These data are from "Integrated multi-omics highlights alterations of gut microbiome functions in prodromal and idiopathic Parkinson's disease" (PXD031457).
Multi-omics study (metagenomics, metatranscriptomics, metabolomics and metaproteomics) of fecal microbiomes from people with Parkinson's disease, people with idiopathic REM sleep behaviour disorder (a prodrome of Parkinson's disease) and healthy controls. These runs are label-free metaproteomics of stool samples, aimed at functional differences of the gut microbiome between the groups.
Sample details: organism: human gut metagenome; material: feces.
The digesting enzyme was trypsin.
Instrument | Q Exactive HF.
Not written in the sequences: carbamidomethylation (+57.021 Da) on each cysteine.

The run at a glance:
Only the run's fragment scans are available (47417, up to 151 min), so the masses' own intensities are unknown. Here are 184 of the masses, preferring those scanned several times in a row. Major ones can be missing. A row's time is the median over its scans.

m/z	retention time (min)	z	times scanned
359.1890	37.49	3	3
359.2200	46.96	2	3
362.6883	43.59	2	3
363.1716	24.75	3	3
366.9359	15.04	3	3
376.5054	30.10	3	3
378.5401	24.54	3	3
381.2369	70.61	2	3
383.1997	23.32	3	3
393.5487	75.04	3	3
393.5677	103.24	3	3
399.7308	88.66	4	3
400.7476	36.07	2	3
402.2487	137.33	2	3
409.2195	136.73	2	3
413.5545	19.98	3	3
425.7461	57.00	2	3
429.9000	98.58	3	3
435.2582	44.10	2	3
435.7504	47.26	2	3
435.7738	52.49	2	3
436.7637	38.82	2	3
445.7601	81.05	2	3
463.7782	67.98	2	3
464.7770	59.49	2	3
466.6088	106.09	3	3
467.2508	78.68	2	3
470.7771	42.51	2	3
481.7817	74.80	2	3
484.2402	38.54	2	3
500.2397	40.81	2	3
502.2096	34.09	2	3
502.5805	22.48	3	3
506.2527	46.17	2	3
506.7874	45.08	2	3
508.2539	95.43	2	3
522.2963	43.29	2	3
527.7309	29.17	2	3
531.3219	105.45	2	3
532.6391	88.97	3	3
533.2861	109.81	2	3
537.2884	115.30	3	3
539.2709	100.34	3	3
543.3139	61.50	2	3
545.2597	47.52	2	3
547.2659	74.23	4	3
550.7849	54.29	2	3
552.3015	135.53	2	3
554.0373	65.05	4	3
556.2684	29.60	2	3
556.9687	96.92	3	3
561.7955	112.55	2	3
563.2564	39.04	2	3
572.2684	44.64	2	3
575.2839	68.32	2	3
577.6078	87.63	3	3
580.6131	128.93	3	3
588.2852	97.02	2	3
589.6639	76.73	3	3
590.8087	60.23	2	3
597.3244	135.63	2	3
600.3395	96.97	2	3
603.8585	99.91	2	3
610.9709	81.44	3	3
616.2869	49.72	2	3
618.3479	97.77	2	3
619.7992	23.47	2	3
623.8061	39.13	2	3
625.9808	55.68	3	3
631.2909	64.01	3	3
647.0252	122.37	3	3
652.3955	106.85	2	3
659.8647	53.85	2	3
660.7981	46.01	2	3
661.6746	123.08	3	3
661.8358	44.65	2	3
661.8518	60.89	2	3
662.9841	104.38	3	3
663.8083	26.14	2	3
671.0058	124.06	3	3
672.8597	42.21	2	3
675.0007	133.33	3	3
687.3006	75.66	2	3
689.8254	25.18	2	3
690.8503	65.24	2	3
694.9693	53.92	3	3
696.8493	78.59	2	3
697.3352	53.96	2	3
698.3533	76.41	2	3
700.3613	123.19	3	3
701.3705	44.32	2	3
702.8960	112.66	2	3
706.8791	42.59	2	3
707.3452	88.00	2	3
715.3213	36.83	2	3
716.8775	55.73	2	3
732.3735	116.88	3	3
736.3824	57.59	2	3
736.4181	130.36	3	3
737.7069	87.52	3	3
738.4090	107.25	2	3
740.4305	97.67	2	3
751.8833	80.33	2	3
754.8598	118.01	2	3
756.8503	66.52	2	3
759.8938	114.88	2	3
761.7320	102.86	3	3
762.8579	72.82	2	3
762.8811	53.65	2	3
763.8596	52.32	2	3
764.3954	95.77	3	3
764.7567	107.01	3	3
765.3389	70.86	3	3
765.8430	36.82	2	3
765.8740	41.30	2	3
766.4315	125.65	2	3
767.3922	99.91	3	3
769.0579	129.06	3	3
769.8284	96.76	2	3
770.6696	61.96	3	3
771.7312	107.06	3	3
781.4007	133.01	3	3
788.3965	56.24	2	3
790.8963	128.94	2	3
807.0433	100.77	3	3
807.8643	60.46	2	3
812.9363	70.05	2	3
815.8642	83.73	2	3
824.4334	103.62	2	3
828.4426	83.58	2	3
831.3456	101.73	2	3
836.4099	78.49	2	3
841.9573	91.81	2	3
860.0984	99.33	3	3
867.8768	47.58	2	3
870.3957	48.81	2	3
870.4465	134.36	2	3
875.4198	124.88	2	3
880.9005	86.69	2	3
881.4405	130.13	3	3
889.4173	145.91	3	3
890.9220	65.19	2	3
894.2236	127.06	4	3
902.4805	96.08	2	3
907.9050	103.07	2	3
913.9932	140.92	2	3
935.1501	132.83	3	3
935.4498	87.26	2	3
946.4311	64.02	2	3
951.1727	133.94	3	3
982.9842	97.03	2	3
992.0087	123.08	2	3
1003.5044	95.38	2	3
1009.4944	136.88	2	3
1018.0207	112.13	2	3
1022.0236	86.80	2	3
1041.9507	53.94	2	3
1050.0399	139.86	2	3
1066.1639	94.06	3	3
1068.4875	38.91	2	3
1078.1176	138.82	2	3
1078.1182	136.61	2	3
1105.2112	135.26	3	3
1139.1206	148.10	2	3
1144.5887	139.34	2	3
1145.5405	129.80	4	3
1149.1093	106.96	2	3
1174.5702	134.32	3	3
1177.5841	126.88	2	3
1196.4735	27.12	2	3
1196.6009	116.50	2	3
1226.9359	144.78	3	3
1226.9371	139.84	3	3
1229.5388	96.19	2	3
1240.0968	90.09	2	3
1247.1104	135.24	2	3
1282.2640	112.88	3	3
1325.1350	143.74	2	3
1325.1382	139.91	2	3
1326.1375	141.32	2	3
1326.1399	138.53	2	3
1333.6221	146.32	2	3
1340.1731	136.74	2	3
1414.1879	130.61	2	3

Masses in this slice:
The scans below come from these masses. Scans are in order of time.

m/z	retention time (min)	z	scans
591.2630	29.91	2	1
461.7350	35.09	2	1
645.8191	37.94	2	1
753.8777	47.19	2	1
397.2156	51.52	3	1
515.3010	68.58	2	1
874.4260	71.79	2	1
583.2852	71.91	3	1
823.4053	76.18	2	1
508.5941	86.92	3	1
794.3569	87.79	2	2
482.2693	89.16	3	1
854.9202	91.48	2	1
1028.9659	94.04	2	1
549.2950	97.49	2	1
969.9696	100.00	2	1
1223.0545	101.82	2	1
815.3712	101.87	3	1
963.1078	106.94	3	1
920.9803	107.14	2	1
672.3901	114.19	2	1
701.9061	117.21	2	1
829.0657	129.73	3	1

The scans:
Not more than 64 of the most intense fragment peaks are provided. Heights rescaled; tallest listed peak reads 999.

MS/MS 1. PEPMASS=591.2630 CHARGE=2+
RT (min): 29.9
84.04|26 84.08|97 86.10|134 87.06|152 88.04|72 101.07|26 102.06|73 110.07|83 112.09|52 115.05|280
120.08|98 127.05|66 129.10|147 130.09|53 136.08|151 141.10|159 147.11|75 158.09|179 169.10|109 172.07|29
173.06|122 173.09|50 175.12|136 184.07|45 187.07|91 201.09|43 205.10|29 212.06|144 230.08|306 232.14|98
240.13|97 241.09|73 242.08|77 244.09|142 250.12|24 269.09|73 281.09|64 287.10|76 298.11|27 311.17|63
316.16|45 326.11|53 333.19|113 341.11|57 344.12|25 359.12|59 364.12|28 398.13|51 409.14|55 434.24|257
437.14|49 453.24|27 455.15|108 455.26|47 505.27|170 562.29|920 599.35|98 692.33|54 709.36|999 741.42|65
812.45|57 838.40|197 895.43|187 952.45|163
Rank 1: GGDGGEFGATTGR 0.99
Ions assigned: 84.04 (immonium E-H2O); 87.06 (a2); 88.04 (immonium D); 102.06 (immonium E); 112.09 (immonium R-NH3); 115.05 (b2); 120.08 (immonium F); 158.09 (y1-NH3); 173.06 (int. GD); 173.09 (int. AT); 175.12 (y1); 187.07 (int. GE); 205.10 (int. FG); 212.06 (b3-H2O); 230.08 (b3); 232.14 (y2); 244.09 (int. GGE); 269.09 (b4-H2O); 287.10 (b4); 316.16 (y3-NH3); 326.11 (b5-H2O); 333.19 (y3); 344.12 (b5); 359.12 (int. DGGE); 434.24 (y4); 455.15 (b6-H2O); 505.27 (y5); 562.29 (y6); 692.33 (y7-NH3); 709.36 (y7); 838.40 (y8); 895.43 (y9); 952.45 (y10)

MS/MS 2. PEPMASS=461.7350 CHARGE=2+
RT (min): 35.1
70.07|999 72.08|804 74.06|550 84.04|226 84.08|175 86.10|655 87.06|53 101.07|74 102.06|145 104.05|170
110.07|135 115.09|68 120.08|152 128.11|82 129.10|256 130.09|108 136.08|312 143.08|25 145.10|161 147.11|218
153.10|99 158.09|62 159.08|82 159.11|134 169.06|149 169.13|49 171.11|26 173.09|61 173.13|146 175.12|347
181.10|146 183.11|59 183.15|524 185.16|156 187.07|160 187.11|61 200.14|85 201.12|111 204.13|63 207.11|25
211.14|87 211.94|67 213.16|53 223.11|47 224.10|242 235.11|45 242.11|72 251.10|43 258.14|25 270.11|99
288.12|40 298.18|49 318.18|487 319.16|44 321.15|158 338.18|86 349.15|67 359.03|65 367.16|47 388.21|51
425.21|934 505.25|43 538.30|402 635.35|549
Rank 1: EGTPISYR 0.95
Ions assigned: 70.07 (immonium P); 74.06 (immonium T); 84.04 (immonium E-H2O); 86.10 (immonium L/I); 102.06 (a1); 136.08 (immonium Y); 158.09 (y1-NH3); 159.08 (a2); 169.06 (b2-H2O); 173.13 (int. IS-CO); 175.12 (y1); 183.11 (int. IS-H2O); 183.15 (int. PI-CO); 187.07 (b2); 201.12 (int. IS); 211.14 (int. PI); 223.11 (int. SY-CO); 251.10 (int. SY); 270.11 (b3-H2O); 288.12 (b3); 298.18 (int. PIS); 318.18 (y5++); 321.15 (y2-NH3); 338.18 (y2); 367.16 (b4-H2O); 388.21 (y7-H2O++); 425.21 (y3); 538.30 (y4); 635.35 (y5)

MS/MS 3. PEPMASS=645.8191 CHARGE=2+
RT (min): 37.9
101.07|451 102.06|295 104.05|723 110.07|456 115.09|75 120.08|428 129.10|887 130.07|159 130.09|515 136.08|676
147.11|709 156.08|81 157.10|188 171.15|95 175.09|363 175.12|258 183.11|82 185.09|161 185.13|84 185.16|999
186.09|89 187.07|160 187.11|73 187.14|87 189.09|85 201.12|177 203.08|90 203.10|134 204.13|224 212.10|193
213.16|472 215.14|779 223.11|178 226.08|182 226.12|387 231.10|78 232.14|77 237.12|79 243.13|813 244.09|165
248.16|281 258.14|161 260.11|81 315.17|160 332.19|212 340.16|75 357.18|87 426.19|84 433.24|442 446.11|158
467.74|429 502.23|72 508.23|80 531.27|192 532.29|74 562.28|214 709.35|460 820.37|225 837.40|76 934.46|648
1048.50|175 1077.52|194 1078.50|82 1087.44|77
Rank 1: IENPQFEGQTK 0.99
Ions assigned: 101.07 (immonium Q); 102.06 (immonium E); 120.08 (immonium F); 129.10 (y1-H2O); 130.09 (y1-NH3); 147.11 (y1); 215.14 (a2); 243.13 (b2); 248.16 (y2); 340.16 (int. NPQ); 357.18 (b3); 433.24 (y4); 467.74 (y8++); 502.23 (int. PQFE); 562.28 (y5); 709.35 (y6); 820.37 (y7-NH3); 837.40 (y7); 934.46 (y8); 1048.50 (y9)

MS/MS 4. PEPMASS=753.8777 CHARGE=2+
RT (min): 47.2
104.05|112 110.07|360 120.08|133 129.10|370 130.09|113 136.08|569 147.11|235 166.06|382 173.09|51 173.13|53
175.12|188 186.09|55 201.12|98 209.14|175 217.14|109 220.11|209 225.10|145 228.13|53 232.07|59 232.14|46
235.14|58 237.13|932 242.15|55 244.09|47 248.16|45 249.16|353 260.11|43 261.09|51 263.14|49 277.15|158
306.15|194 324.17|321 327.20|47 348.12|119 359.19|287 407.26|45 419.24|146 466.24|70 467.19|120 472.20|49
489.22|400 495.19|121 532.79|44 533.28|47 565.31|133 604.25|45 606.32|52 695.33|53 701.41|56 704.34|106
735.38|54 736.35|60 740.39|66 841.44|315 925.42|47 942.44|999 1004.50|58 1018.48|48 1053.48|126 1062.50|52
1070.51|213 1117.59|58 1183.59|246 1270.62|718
Rank 1: VHSLQPQLDCGPR 0.99
Ions assigned: 110.07 (immonium H); 173.13 (int. SL-CO); 175.12 (y1); 201.12 (int. SL); 209.14 (a2); 225.10 (int. HS); 237.13 (b2); 242.15 (int. LQ); 306.15 (b3-H2O); 324.17 (b3); 419.24 (b4-H2O); 466.24 (int. HSLQ); 472.20 (y4-NH3); 489.22 (y4); 565.31 (b5); 604.25 (y5); 695.33 (y12-H2O++); 704.34 (y12++); 925.42 (y8-NH3); 942.44 (y8); 1053.48 (y9-NH3); 1070.51 (y9); 1183.59 (y10); 1270.62 (y11)

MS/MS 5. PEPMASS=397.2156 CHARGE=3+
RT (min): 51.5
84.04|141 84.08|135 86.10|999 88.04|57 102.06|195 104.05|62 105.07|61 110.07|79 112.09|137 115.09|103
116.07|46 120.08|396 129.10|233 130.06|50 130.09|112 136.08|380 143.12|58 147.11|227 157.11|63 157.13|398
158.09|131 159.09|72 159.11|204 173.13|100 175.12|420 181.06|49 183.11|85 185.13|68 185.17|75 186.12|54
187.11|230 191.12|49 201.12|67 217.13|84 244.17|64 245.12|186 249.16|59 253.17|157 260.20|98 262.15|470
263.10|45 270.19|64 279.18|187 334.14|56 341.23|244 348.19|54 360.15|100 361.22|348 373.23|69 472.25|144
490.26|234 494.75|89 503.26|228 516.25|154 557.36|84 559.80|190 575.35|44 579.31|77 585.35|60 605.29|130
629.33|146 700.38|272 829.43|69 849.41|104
Rank 1: ALREMVLDSR 0.75
Ions assigned: 84.04 (immonium E-H2O); 86.10 (immonium L/I); 88.04 (immonium D); 102.06 (immonium E); 104.05 (immonium M); 112.09 (immonium R-NH3); 157.13 (a2); 158.09 (y1-NH3); 175.12 (y1); 185.13 (b2); 245.12 (y2-NH3); 262.15 (y2); 270.19 (int. LR); 341.23 (b3); 360.15 (y3-NH3); 472.25 (y4-H2O); 490.26 (y4); 494.75 (y8-NH3++); 503.26 (y8++); 516.25 (int. REMV); 559.80 (y9++); 700.38 (b6); 849.41 (y7)

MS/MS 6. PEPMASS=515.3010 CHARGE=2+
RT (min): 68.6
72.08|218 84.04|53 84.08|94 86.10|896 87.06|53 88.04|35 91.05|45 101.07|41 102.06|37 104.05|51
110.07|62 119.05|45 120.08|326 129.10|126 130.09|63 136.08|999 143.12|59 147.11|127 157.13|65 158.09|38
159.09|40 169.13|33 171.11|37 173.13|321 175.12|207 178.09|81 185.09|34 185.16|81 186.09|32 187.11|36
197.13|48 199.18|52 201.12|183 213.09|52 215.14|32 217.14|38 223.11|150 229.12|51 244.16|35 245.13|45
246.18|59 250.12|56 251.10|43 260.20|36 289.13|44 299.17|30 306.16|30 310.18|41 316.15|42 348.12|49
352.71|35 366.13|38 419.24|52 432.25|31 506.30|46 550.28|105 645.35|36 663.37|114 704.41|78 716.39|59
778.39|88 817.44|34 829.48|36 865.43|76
Rank 1: SLLANVADVK 0.85
Ions assigned: 72.08 (immonium V); 84.08 (immonium K-NH3); 86.10 (immonium L/I); 87.06 (immonium N); 88.04 (immonium D); 129.10 (y1-H2O); 130.09 (y1-NH3); 147.11 (y1); 173.13 (a2); 201.12 (b2); 246.18 (y2); 299.17 (int. LAN); 432.25 (y4); 506.30 (precursor-H2O++); 645.35 (y6); 716.39 (y7); 829.48 (y8)

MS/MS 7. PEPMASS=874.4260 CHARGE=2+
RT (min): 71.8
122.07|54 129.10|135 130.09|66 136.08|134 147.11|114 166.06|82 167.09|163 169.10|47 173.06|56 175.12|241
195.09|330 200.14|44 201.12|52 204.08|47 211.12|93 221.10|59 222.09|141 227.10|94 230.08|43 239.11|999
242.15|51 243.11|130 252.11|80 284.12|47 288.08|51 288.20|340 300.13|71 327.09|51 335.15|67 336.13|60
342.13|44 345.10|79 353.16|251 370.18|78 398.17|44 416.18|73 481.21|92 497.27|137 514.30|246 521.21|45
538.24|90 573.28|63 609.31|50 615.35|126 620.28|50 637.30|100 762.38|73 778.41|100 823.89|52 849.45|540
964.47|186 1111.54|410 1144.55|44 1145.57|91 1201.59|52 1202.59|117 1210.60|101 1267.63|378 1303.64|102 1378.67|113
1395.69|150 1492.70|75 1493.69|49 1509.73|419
Rank 1: THNQGVFDAYTPEIR 0.99
Ions assigned: 136.08 (immonium Y); 175.12 (y1); 211.12 (a2); 221.10 (b2-H2O); 227.10 (int. PE); 239.11 (b2); 243.11 (int. NQ); 252.11 (int. HN); 288.20 (y2); 300.13 (int. NQG); 335.15 (b3-H2O); 336.13 (b3-NH3); 353.16 (b3); 481.21 (b4); 497.27 (y4-NH3); 514.30 (y4); 521.21 (b5-NH3); 538.24 (b5); 609.31 (a6); 615.35 (y5); 620.28 (b6-NH3); 637.30 (b6); 778.41 (y6); 823.89 (y14++); 849.45 (y7); 964.47 (y8); 1111.54 (y9); 1210.60 (y10); 1267.63 (y11); 1378.67 (y12-NH3); 1395.69 (y12); 1492.70 (y13-NH3); 1509.73 (y13)

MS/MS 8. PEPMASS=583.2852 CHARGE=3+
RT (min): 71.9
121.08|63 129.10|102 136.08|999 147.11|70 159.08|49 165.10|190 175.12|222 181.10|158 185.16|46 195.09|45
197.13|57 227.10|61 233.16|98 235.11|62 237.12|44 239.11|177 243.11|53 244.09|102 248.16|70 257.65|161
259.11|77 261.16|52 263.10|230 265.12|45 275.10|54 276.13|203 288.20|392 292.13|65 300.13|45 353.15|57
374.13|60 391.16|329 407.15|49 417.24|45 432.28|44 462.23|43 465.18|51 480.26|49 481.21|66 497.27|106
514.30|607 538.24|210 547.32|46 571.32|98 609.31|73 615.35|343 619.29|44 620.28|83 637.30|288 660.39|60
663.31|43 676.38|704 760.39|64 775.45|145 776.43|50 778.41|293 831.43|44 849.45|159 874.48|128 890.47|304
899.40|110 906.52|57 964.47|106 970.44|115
Same neutral mass as scan 7, at another charge and at about the same time. Recurring here: scan 7's b6, y1, y2, y4, y5, y6, y7 and y8.
Rank 1: THNQGVFDAYTPEIR 0.99
Ions assigned: 136.08 (immonium Y); 175.12 (y1); 227.10 (int. PE); 235.11 (int. AY); 237.12 (int. YT-CO); 239.11 (b2); 243.11 (int. NQ); 257.65 (y4++); 263.10 (int. FD); 265.12 (int. YT); 288.20 (y2); 300.13 (int. NQG); 353.15 (b3); 417.24 (y3); 481.21 (b4); 497.27 (y4-NH3); 514.30 (y4); 538.24 (b5); 609.31 (a6); 615.35 (y5); 619.29 (b6-H2O); 620.28 (b6-NH3); 637.30 (b6); 778.41 (y6); 831.43 (y7-H2O); 849.45 (y7); 899.40 (b8); 964.47 (y8); 970.44 (b9)

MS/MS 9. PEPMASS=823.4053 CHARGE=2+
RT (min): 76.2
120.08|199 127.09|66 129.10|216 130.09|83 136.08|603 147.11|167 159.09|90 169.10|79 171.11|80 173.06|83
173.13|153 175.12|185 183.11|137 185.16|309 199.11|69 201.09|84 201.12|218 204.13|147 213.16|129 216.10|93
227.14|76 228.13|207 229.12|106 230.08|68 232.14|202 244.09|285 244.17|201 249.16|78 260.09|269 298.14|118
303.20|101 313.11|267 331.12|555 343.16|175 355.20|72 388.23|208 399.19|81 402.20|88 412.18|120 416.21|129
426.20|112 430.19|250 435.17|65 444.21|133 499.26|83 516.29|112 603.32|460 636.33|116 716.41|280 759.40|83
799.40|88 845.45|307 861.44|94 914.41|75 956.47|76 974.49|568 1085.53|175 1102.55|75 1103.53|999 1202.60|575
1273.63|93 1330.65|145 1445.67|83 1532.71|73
Rank 1: ISDGAVEEEISQGVGR 0.99
Ions assigned: 171.11 (int. AV); 173.06 (int. DG); 173.13 (a2); 175.12 (y1); 183.11 (b2-H2O); 201.12 (b2); 216.10 (int. SQ); 228.13 (int. GAV); 229.12 (int. VE); 232.14 (y2); 244.09 (int. DGA); 260.09 (int. SDG); 298.14 (b3-H2O); 331.12 (int. SDGA); 343.16 (int. DGAV); 388.23 (y4); 416.21 (a5); 426.20 (b5-H2O); 444.21 (b5); 499.26 (y5-NH3); 516.29 (y5); 603.32 (y6); 716.41 (y7); 845.45 (y8); 956.47 (y9-H2O); 974.49 (y9); 1085.53 (y10-H2O); 1103.53 (y10); 1202.60 (y11); 1273.63 (y12); 1330.65 (y13); 1445.67 (y14); 1532.71 (y15)

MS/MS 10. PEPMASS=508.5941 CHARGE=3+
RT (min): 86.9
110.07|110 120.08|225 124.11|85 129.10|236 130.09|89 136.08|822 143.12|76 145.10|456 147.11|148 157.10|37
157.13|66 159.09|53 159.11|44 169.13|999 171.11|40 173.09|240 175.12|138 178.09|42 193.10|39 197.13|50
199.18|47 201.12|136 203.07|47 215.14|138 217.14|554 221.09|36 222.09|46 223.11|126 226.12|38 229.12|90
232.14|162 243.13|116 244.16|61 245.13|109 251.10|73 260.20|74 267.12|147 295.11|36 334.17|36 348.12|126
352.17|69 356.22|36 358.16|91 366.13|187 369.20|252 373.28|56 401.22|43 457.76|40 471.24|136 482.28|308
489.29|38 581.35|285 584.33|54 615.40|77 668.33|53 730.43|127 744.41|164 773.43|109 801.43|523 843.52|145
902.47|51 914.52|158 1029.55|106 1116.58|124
Rank 1: LMYSDLGYVIHGR 0.99
Ions assigned: 110.07 (immonium H); 136.08 (immonium Y); 143.12 (int. LG-CO); 171.11 (int. LG); 175.12 (y1); 193.10 (int. GY-CO); 201.12 (int. DL-CO); 203.07 (int. SD); 217.14 (a2); 221.09 (int. GY); 223.11 (int. YS-CO); 229.12 (int. DL); 232.14 (y2); 245.13 (b2); 251.10 (int. YS); 267.12 (int. MY-CO); 295.11 (int. MY); 348.12 (int. YSD-H2O); 352.17 (y3-NH3); 366.13 (int. YSD); 369.20 (y3); 401.22 (y7++); 457.76 (y8++); 482.28 (y4); 581.35 (y5); 744.41 (y6); 801.43 (y7); 914.52 (y8); 1029.55 (y9); 1116.58 (y10)

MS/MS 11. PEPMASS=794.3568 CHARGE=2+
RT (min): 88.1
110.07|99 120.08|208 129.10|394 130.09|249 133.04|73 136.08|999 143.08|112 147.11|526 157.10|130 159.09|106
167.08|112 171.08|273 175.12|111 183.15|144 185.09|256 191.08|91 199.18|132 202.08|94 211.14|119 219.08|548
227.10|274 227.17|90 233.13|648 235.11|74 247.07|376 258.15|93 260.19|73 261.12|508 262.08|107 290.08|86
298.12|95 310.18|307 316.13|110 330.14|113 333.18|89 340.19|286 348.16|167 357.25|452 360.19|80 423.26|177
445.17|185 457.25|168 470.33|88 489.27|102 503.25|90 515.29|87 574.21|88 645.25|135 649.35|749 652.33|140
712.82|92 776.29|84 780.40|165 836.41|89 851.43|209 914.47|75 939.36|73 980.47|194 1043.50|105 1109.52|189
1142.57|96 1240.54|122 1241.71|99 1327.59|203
Rank 1: YPSMEEAMPEIYK 0.50 / YPSMEEAMPELYK 0.50
Ions assigned (first sequence): 129.10 (y1-H2O); 130.09 (y1-NH3); 136.08 (immonium Y); 147.11 (y1); 157.10 (int. PS-CO); 167.08 (int. PS-H2O); 185.09 (int. PS); 191.08 (int. SM-CO); 219.08 (int. SM); 227.10 (int. PE); 233.13 (a2); 261.12 (b2); 298.12 (int. PSM-H2O); 310.18 (y2); 316.13 (int. PSM); 330.14 (b3-H2O); 340.19 (int. PEI); 348.16 (b3); 423.26 (y3); 445.17 (int. PSME); 503.25 (int. PEIY); 645.25 (int. PSMEEA); 649.35 (y5); 712.82 (y12++); 780.40 (y6); 851.43 (y7); 939.36 (b8); 980.47 (y8); 1109.52 (y9); 1327.59 (y11)

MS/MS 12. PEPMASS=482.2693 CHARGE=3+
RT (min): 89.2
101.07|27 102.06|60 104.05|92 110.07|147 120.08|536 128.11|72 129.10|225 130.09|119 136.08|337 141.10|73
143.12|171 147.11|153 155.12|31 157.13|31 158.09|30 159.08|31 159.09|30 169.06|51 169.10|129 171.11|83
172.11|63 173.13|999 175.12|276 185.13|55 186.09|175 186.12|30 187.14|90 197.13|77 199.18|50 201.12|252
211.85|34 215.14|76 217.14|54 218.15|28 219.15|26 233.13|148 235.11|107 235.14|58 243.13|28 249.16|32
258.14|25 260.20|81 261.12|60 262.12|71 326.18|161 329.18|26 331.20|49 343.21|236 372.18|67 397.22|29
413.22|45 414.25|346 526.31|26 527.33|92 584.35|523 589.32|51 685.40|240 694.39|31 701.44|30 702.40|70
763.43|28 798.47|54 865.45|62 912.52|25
Rank 1: SIGQFNLTGIAPAR 0.99
Ions assigned: 101.07 (immonium Q); 120.08 (immonium F); 141.10 (int. AP-CO); 143.12 (int. IG-CO); 157.13 (int. IA-CO); 158.09 (y1-NH3); 159.08 (int. TG); 169.10 (int. AP); 171.11 (int. IG); 172.11 (y3++); 173.13 (a2); 175.12 (y1); 185.13 (int. IA); 186.09 (int. GQ); 187.14 (int. LT-CO); 197.13 (int. LT-H2O); 201.12 (b2); 215.14 (int. LT); 258.14 (b3); 262.12 (int. FN); 326.18 (y3-NH3); 329.18 (int. NLT); 343.21 (y3); 397.22 (y4-NH3); 414.25 (y4); 527.33 (y5); 584.35 (y6); 685.40 (y7); 912.52 (y9)

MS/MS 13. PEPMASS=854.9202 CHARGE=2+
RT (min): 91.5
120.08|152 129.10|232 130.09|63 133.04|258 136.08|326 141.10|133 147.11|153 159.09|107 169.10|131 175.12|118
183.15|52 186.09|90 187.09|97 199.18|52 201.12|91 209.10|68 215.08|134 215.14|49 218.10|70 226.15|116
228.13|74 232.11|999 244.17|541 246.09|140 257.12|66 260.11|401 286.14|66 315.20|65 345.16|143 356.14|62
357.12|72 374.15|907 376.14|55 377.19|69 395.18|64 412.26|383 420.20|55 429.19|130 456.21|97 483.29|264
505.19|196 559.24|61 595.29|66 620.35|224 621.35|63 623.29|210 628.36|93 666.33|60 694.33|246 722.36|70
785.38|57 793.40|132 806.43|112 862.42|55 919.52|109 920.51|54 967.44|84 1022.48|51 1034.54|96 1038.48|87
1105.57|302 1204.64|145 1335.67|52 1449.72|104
Rank 1: CVNMVADLWHAPAPK 0.99
Ions assigned: 129.10 (y1-H2O); 130.09 (y1-NH3); 133.04 (a1); 141.10 (int. AP-CO); 147.11 (y1); 159.09 (immonium W); 169.10 (int. AP); 209.10 (int. HA); 218.10 (int. NM-CO); 226.15 (y2-H2O); 232.11 (a2); 244.17 (y2); 246.09 (int. NM); 260.11 (b2); 286.14 (int. VAD); 315.20 (y3); 345.16 (int. VNM); 356.14 (b3-H2O); 357.12 (b3-NH3); 374.15 (b3); 377.19 (int. HAPA); 395.18 (int. WHA); 412.26 (y4); 483.29 (y5); 505.19 (b4); 620.35 (y6); 806.43 (y7); 919.52 (y8); 1034.54 (y9); 1105.57 (y10); 1204.64 (y11); 1335.67 (y12); 1449.72 (y13)

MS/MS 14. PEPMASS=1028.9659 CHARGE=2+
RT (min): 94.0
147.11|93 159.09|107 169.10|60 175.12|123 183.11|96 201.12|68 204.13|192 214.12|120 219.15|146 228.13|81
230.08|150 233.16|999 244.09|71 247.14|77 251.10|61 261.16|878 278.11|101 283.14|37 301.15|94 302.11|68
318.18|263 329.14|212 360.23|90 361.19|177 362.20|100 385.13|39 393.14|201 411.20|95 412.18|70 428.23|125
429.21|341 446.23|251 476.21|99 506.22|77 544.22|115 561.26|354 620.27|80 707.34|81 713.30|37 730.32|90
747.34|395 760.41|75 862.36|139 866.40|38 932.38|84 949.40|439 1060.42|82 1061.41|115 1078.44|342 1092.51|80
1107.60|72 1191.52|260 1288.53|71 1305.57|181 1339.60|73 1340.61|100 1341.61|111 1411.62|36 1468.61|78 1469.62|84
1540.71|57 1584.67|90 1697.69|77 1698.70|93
Rank 1: LFVNDYNLESDWDQNGK 0.99
Ions assigned: 147.11 (y1); 159.09 (immonium W); 204.13 (y2); 214.12 (int. VN); 219.15 (int. FV-CO); 228.13 (int. NL); 230.08 (int. ND); 233.16 (a2); 244.09 (int. DQ); 247.14 (int. FV); 261.16 (b2); 278.11 (int. YN); 301.15 (y3-NH3); 318.18 (y3); 329.14 (int. VND); 360.23 (b3); 393.14 (int. NDY); 428.23 (y4-H2O); 429.21 (y4-NH3); 446.23 (y4); 476.21 (int. FVND); 506.22 (int. DYNL); 561.26 (y5); 730.32 (y6-NH3); 747.34 (y6); 862.36 (y7); 866.40 (b7); 932.38 (y8-NH3); 949.40 (y8); 1060.42 (y9-H2O); 1061.41 (y9-NH3); 1078.44 (y9); 1191.52 (y10); 1288.53 (y11-NH3); 1305.57 (y11); 1697.69 (y14); 1698.70 (y14 13C)

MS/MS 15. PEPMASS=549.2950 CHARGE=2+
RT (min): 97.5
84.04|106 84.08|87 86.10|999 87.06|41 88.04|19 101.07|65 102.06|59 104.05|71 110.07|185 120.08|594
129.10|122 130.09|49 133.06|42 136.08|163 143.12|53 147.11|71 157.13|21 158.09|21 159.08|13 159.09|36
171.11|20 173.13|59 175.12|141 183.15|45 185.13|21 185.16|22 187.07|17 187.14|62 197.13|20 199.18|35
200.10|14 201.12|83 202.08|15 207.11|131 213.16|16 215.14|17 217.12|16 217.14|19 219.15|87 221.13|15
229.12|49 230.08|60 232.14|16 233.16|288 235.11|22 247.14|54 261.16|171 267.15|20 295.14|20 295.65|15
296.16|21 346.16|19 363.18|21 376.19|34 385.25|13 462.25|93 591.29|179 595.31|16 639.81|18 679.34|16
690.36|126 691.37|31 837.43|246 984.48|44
Rank 1: IFFVEVMGR 0.98
Ions assigned: 84.04 (immonium E-H2O); 86.10 (immonium L/I); 102.06 (immonium E); 104.05 (immonium M); 120.08 (immonium F); 158.09 (y1-NH3); 175.12 (y1); 201.12 (int. VE-CO); 219.15 (int. FV-CO); 229.12 (int. VE); 232.14 (y2); 233.16 (a2); 247.14 (int. FV); 261.16 (b2); 267.15 (int. FF-CO); 295.14 (int. FF); 346.16 (y3-NH3); 363.18 (y3); 462.25 (y4); 591.29 (y5); 690.36 (y6); 837.43 (y7)

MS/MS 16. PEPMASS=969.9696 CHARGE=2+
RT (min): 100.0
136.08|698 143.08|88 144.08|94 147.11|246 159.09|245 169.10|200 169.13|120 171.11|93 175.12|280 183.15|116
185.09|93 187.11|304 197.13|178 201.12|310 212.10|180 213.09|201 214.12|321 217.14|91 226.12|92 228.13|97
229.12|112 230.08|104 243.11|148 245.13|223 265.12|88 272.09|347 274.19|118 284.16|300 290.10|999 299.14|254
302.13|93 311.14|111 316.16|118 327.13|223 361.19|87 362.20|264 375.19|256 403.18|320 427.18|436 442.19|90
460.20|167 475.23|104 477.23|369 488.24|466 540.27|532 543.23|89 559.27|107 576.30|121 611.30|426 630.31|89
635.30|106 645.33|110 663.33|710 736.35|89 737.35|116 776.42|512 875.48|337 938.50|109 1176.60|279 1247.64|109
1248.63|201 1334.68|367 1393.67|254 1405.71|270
Rank 1: ASDLM[Oxidation]ASASDVVLSVDNTK 0.99
Ions assigned: 147.11 (y1); 302.13 (int. SDV); 362.20 (y3); 460.20 (y4-NH3); 477.23 (y4); 559.27 (y5-NH3); 576.30 (y5); 645.33 (y6-H2O); 663.33 (y6); 776.42 (y7); 875.48 (y8); 1176.60 (y11); 1247.64 (y12); 1334.68 (y13); 1405.71 (y14)

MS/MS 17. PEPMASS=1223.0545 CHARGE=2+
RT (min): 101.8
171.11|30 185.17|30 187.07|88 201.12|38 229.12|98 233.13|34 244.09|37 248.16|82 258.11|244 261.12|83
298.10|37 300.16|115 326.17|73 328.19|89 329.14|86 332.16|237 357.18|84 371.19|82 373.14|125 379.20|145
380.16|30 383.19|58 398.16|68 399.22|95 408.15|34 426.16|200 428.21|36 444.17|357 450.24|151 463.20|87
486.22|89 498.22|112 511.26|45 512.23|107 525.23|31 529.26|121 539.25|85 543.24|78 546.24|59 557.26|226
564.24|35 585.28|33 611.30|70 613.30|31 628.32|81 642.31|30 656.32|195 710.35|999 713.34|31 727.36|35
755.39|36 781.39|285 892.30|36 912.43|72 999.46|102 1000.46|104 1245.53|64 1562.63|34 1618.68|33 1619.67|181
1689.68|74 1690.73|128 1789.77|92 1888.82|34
Rank 1: AGEADIVVAGGMEN[Deamidated]MSMAPYAMTK 0.85
Ions assigned: 171.11 (int. VA); 187.07 (int. GE); 201.12 (int. DI-CO); 229.12 (int. DI); 233.13 (int. PY-CO); 248.16 (y2); 258.11 (b3); 261.12 (int. PY); 300.16 (int. ADI); 328.19 (int. DIV); 329.14 (b4); 332.16 (int. APY); 373.14 (int. GEAD); 379.20 (y3); 399.22 (int. ADIV); 426.16 (b5-H2O); 444.17 (b5); 450.24 (y4); 463.20 (int. MAPY); 529.26 (a6); 539.25 (b6-H2O); 557.26 (b6); 564.24 (int. PYAMT); 613.30 (y5); 628.32 (a7); 656.32 (b7); 710.35 (y6); 755.39 (b8); 781.39 (y7); 912.43 (y8); 999.46 (y9); 1000.46 (y9 13C); 1245.53 (y11); 1562.63 (y14); 1619.67 (y15); 1789.77 (y17); 1888.82 (y18)

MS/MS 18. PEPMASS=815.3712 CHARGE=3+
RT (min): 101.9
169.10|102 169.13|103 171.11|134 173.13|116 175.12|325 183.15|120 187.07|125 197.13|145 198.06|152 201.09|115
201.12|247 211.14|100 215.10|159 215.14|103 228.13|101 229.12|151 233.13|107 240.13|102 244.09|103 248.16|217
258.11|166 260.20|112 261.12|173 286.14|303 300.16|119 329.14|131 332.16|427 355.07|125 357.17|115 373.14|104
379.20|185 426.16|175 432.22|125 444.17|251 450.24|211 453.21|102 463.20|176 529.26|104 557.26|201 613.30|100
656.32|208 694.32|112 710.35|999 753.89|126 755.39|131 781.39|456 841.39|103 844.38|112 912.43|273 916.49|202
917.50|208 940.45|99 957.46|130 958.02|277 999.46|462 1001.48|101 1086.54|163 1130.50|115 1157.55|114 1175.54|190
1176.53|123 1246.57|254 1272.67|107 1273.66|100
Compared with scan 17, the neutral mass is about 1.00 Da lighter. Recurring here: scan 17's y2, y3, y4, y5, y6, y7, y8 and y9.
Rank 1: AGEADIVVAGGMENMSMAPYAMTK 0.99
Ions assigned: 228.13 (int. VAG); 248.16 (y2); 258.11 (b3); 300.16 (int. ADI); 329.14 (b4); 332.16 (int. APY); 373.14 (int. GEAD); 379.20 (y3); 426.16 (b5-H2O); 432.22 (y4-H2O); 444.17 (b5); 450.24 (y4); 463.20 (int. MAPY); 529.26 (a6); 557.26 (b6); 613.30 (y5); 656.32 (b7); 710.35 (y6); 755.39 (b8); 781.39 (y7); 912.43 (y8); 999.46 (y9); 1130.50 (y10)

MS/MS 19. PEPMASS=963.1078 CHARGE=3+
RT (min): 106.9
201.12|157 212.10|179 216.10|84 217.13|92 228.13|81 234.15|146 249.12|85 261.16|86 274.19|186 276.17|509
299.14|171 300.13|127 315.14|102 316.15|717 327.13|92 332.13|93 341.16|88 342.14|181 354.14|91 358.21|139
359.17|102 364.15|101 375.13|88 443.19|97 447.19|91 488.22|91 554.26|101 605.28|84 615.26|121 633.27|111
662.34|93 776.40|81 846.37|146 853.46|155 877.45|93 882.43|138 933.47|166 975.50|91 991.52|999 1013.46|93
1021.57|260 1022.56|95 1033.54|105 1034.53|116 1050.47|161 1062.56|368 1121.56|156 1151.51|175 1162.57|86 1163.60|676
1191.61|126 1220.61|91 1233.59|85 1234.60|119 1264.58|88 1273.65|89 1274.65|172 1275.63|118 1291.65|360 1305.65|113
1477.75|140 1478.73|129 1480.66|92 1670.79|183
Rank 1: NPFTFENPMHPIDQGFMGYSQNVSK via the M+2 peak 0.90
Ions assigned: 212.10 (b2); 234.15 (y2); 341.16 (b3-H2O); 342.14 (b3-NH3); 359.17 (b3); 443.19 (b4-NH3); 662.34 (y6); 882.43 (y8); 1013.46 (y9); 1670.79 (y15)

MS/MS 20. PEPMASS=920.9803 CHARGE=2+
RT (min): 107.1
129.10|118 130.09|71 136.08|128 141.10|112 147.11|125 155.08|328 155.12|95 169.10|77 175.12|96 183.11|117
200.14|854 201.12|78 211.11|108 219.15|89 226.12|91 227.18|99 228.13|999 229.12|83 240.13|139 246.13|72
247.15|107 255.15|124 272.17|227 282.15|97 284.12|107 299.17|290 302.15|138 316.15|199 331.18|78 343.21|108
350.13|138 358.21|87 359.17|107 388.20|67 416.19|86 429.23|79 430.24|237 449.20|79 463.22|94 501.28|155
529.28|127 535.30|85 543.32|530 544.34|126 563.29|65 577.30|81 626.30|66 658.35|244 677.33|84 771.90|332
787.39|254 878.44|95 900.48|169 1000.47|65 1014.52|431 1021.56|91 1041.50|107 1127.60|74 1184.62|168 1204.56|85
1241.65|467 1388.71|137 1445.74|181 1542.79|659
Rank 1: NIAPGFGGINLEDISAPR 0.99
Ions assigned: 141.10 (int. AP-CO); 155.08 (int. PG); 169.10 (int. AP); 175.12 (y1); 183.11 (int. IS-H2O); 200.14 (a2); 201.12 (int. IS); 211.11 (b2-NH3); 226.12 (int. APG); 228.13 (b2); 229.12 (int. DI); 255.15 (y2-NH3); 272.17 (y2); 282.15 (b3-NH3); 299.17 (b3); 302.15 (int. PGF); 316.15 (int. DIS); 343.21 (y3); 359.17 (int. PGFG); 416.19 (int. PGFGG); 430.24 (y4); 529.28 (int. PGFGGI); 543.32 (y5); 658.35 (y6); 771.90 (y15++); 787.39 (y7); 900.48 (y8); 1014.52 (y9); 1127.60 (y10); 1184.62 (y11); 1241.65 (y12); 1388.71 (y13); 1445.74 (y14); 1542.79 (y15)

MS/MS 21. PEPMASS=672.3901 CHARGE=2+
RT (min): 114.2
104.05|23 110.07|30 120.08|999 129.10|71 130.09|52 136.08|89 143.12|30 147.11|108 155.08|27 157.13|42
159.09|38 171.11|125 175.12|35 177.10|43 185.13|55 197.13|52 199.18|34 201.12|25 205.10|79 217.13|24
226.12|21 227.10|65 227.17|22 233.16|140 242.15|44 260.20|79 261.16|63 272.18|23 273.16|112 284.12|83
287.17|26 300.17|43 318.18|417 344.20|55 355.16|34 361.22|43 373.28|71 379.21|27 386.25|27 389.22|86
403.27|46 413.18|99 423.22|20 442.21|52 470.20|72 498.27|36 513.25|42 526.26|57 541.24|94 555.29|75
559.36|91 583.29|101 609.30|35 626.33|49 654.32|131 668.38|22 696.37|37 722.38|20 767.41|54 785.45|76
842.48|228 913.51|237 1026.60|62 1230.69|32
Rank 1: IGFLAGPEWIIK 0.99
Ions assigned: 120.08 (immonium F); 129.10 (y1-H2O); 130.09 (y1-NH3); 143.12 (a2); 147.11 (y1); 155.08 (int. GP); 157.13 (int. LA-CO); 159.09 (immonium W); 171.11 (b2); 177.10 (int. GF-CO); 185.13 (int. LA); 199.18 (int. II-CO); 205.10 (int. GF); 226.12 (int. AGP); 227.10 (int. PE); 227.17 (int. II); 233.16 (int. FL-CO); 242.15 (int. LAG); 260.20 (y2); 261.16 (int. FL); 284.12 (int. GPE); 300.17 (b3-H2O); 318.18 (b3); 355.16 (int. AGPE); 373.28 (y3); 389.22 (int. GFLA); 413.18 (int. PEW); 470.20 (int. GPEW); 526.26 (int. PEWI); 559.36 (y4); 767.41 (b8-H2O); 785.45 (y6); 842.48 (y7); 913.51 (y8); 1026.60 (y9); 1230.69 (y11)

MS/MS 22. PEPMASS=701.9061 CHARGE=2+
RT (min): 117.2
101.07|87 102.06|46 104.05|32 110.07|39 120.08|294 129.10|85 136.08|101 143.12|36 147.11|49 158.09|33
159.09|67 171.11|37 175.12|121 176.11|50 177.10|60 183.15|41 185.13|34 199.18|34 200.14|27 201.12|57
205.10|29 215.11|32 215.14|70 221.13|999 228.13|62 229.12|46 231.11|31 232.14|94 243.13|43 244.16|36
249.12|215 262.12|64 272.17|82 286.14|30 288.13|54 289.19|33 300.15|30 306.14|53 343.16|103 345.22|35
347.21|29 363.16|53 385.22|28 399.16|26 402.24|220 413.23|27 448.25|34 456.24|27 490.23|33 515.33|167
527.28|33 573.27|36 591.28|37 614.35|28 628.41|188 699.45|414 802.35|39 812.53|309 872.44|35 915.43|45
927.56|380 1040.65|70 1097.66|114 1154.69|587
Rank 1: TFGGLDIALLGIGR 0.99
Ions assigned: 120.08 (immonium F); 143.12 (int. GL-CO); 158.09 (y1-NH3); 171.11 (int. GL); 175.12 (y1); 177.10 (int. FG-CO); 185.13 (int. IA); 201.12 (int. LD-CO); 205.10 (int. FG); 215.11 (y2-NH3); 221.13 (a2); 228.13 (int. GGL); 229.12 (int. LD); 231.11 (b2-H2O); 232.14 (y2); 249.12 (b2); 262.12 (int. FGG); 286.14 (int. GLD); 288.13 (b3-H2O); 300.15 (int. DIA); 306.14 (b3); 343.16 (int. GGLD); 345.22 (y3); 363.16 (b4); 385.22 (y4-NH3); 402.24 (y4); 515.33 (y5); 573.27 (b6-H2O); 591.28 (b6); 628.41 (y6); 699.45 (y7); 812.53 (y8); 927.56 (y9); 1040.65 (y10); 1097.66 (y11); 1154.69 (y12)

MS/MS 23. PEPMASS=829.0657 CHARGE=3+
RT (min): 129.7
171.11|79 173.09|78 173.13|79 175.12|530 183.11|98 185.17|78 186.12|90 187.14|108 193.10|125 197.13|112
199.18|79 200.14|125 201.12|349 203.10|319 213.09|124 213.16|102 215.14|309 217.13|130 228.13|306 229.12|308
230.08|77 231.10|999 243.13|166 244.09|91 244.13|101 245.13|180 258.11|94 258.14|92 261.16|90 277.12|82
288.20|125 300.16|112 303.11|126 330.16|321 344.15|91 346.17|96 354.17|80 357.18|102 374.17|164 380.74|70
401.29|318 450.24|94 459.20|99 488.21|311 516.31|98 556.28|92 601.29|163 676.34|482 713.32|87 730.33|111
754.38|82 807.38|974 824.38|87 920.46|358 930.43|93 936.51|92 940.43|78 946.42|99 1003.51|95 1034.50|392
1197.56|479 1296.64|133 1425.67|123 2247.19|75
Rank 1: TEVEPFENIEVYNLMCDLLR via the M+1 peak 0.99
Ions assigned: 175.12 (y1); 200.14 (int. NI-CO); 201.12 (int. EV-CO); 203.10 (a2); 213.09 (b2-H2O); 215.14 (int. IE-CO); 228.13 (int. NI); 229.12 (int. EV); 231.10 (b2); 243.13 (int. IE); 244.09 (int. EN); 245.13 (int. PF); 277.12 (int. FE); 288.20 (y2); 330.16 (b3); 357.18 (int. ENI); 374.17 (int. EPF); 401.29 (y3); 459.20 (b4); 488.21 (int. PFEN); 516.31 (y4); 601.29 (int. PFENI); 676.34 (y5); 730.33 (int. PFENIE); 807.38 (y6); 920.46 (y7); 946.42 (b8); 1034.50 (y8); 1197.56 (y9); 1296.64 (y10); 1425.67 (y11)

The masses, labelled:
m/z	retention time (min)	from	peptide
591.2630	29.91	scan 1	GGDGGEFGATTGR
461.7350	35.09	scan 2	EGTPISYR
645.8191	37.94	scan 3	IENPQFEGQTK
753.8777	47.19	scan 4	VHSLQPQLDCGPR
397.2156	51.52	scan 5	ALREMVLDSR (uncertain)
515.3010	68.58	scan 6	SLLANVADVK
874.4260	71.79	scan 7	THNQGVFDAYTPEIR
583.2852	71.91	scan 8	THNQGVFDAYTPEIR
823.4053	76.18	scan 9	ISDGAVEEEISQGVGR
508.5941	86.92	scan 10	LMYSDLGYVIHGR
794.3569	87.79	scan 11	YPSMEEAMPEIYK (I or L uncertain)
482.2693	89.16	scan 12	SIGQFNLTGIAPAR
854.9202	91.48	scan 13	CVNMVADLWHAPAPK
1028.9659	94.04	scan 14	LFVNDYNLESDWDQNGK
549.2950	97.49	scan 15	IFFVEVMGR
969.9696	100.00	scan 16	ASDLM[Oxidation]ASASDVVLSVDNTK
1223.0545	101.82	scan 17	AGEADIVVAGGMEN[Deamidated]MSMAPYAMTK
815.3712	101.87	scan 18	AGEADIVVAGGMENMSMAPYAMTK
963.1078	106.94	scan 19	NPFTFENPMHPIDQGFMGYSQNVSK via the M+2 peak
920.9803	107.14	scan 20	NIAPGFGGINLEDISAPR
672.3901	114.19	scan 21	IGFLAGPEWIIK
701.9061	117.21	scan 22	TFGGLDIALLGIGR
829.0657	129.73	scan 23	TEVEPFENIEVYNLMCDLLR via the M+1 peak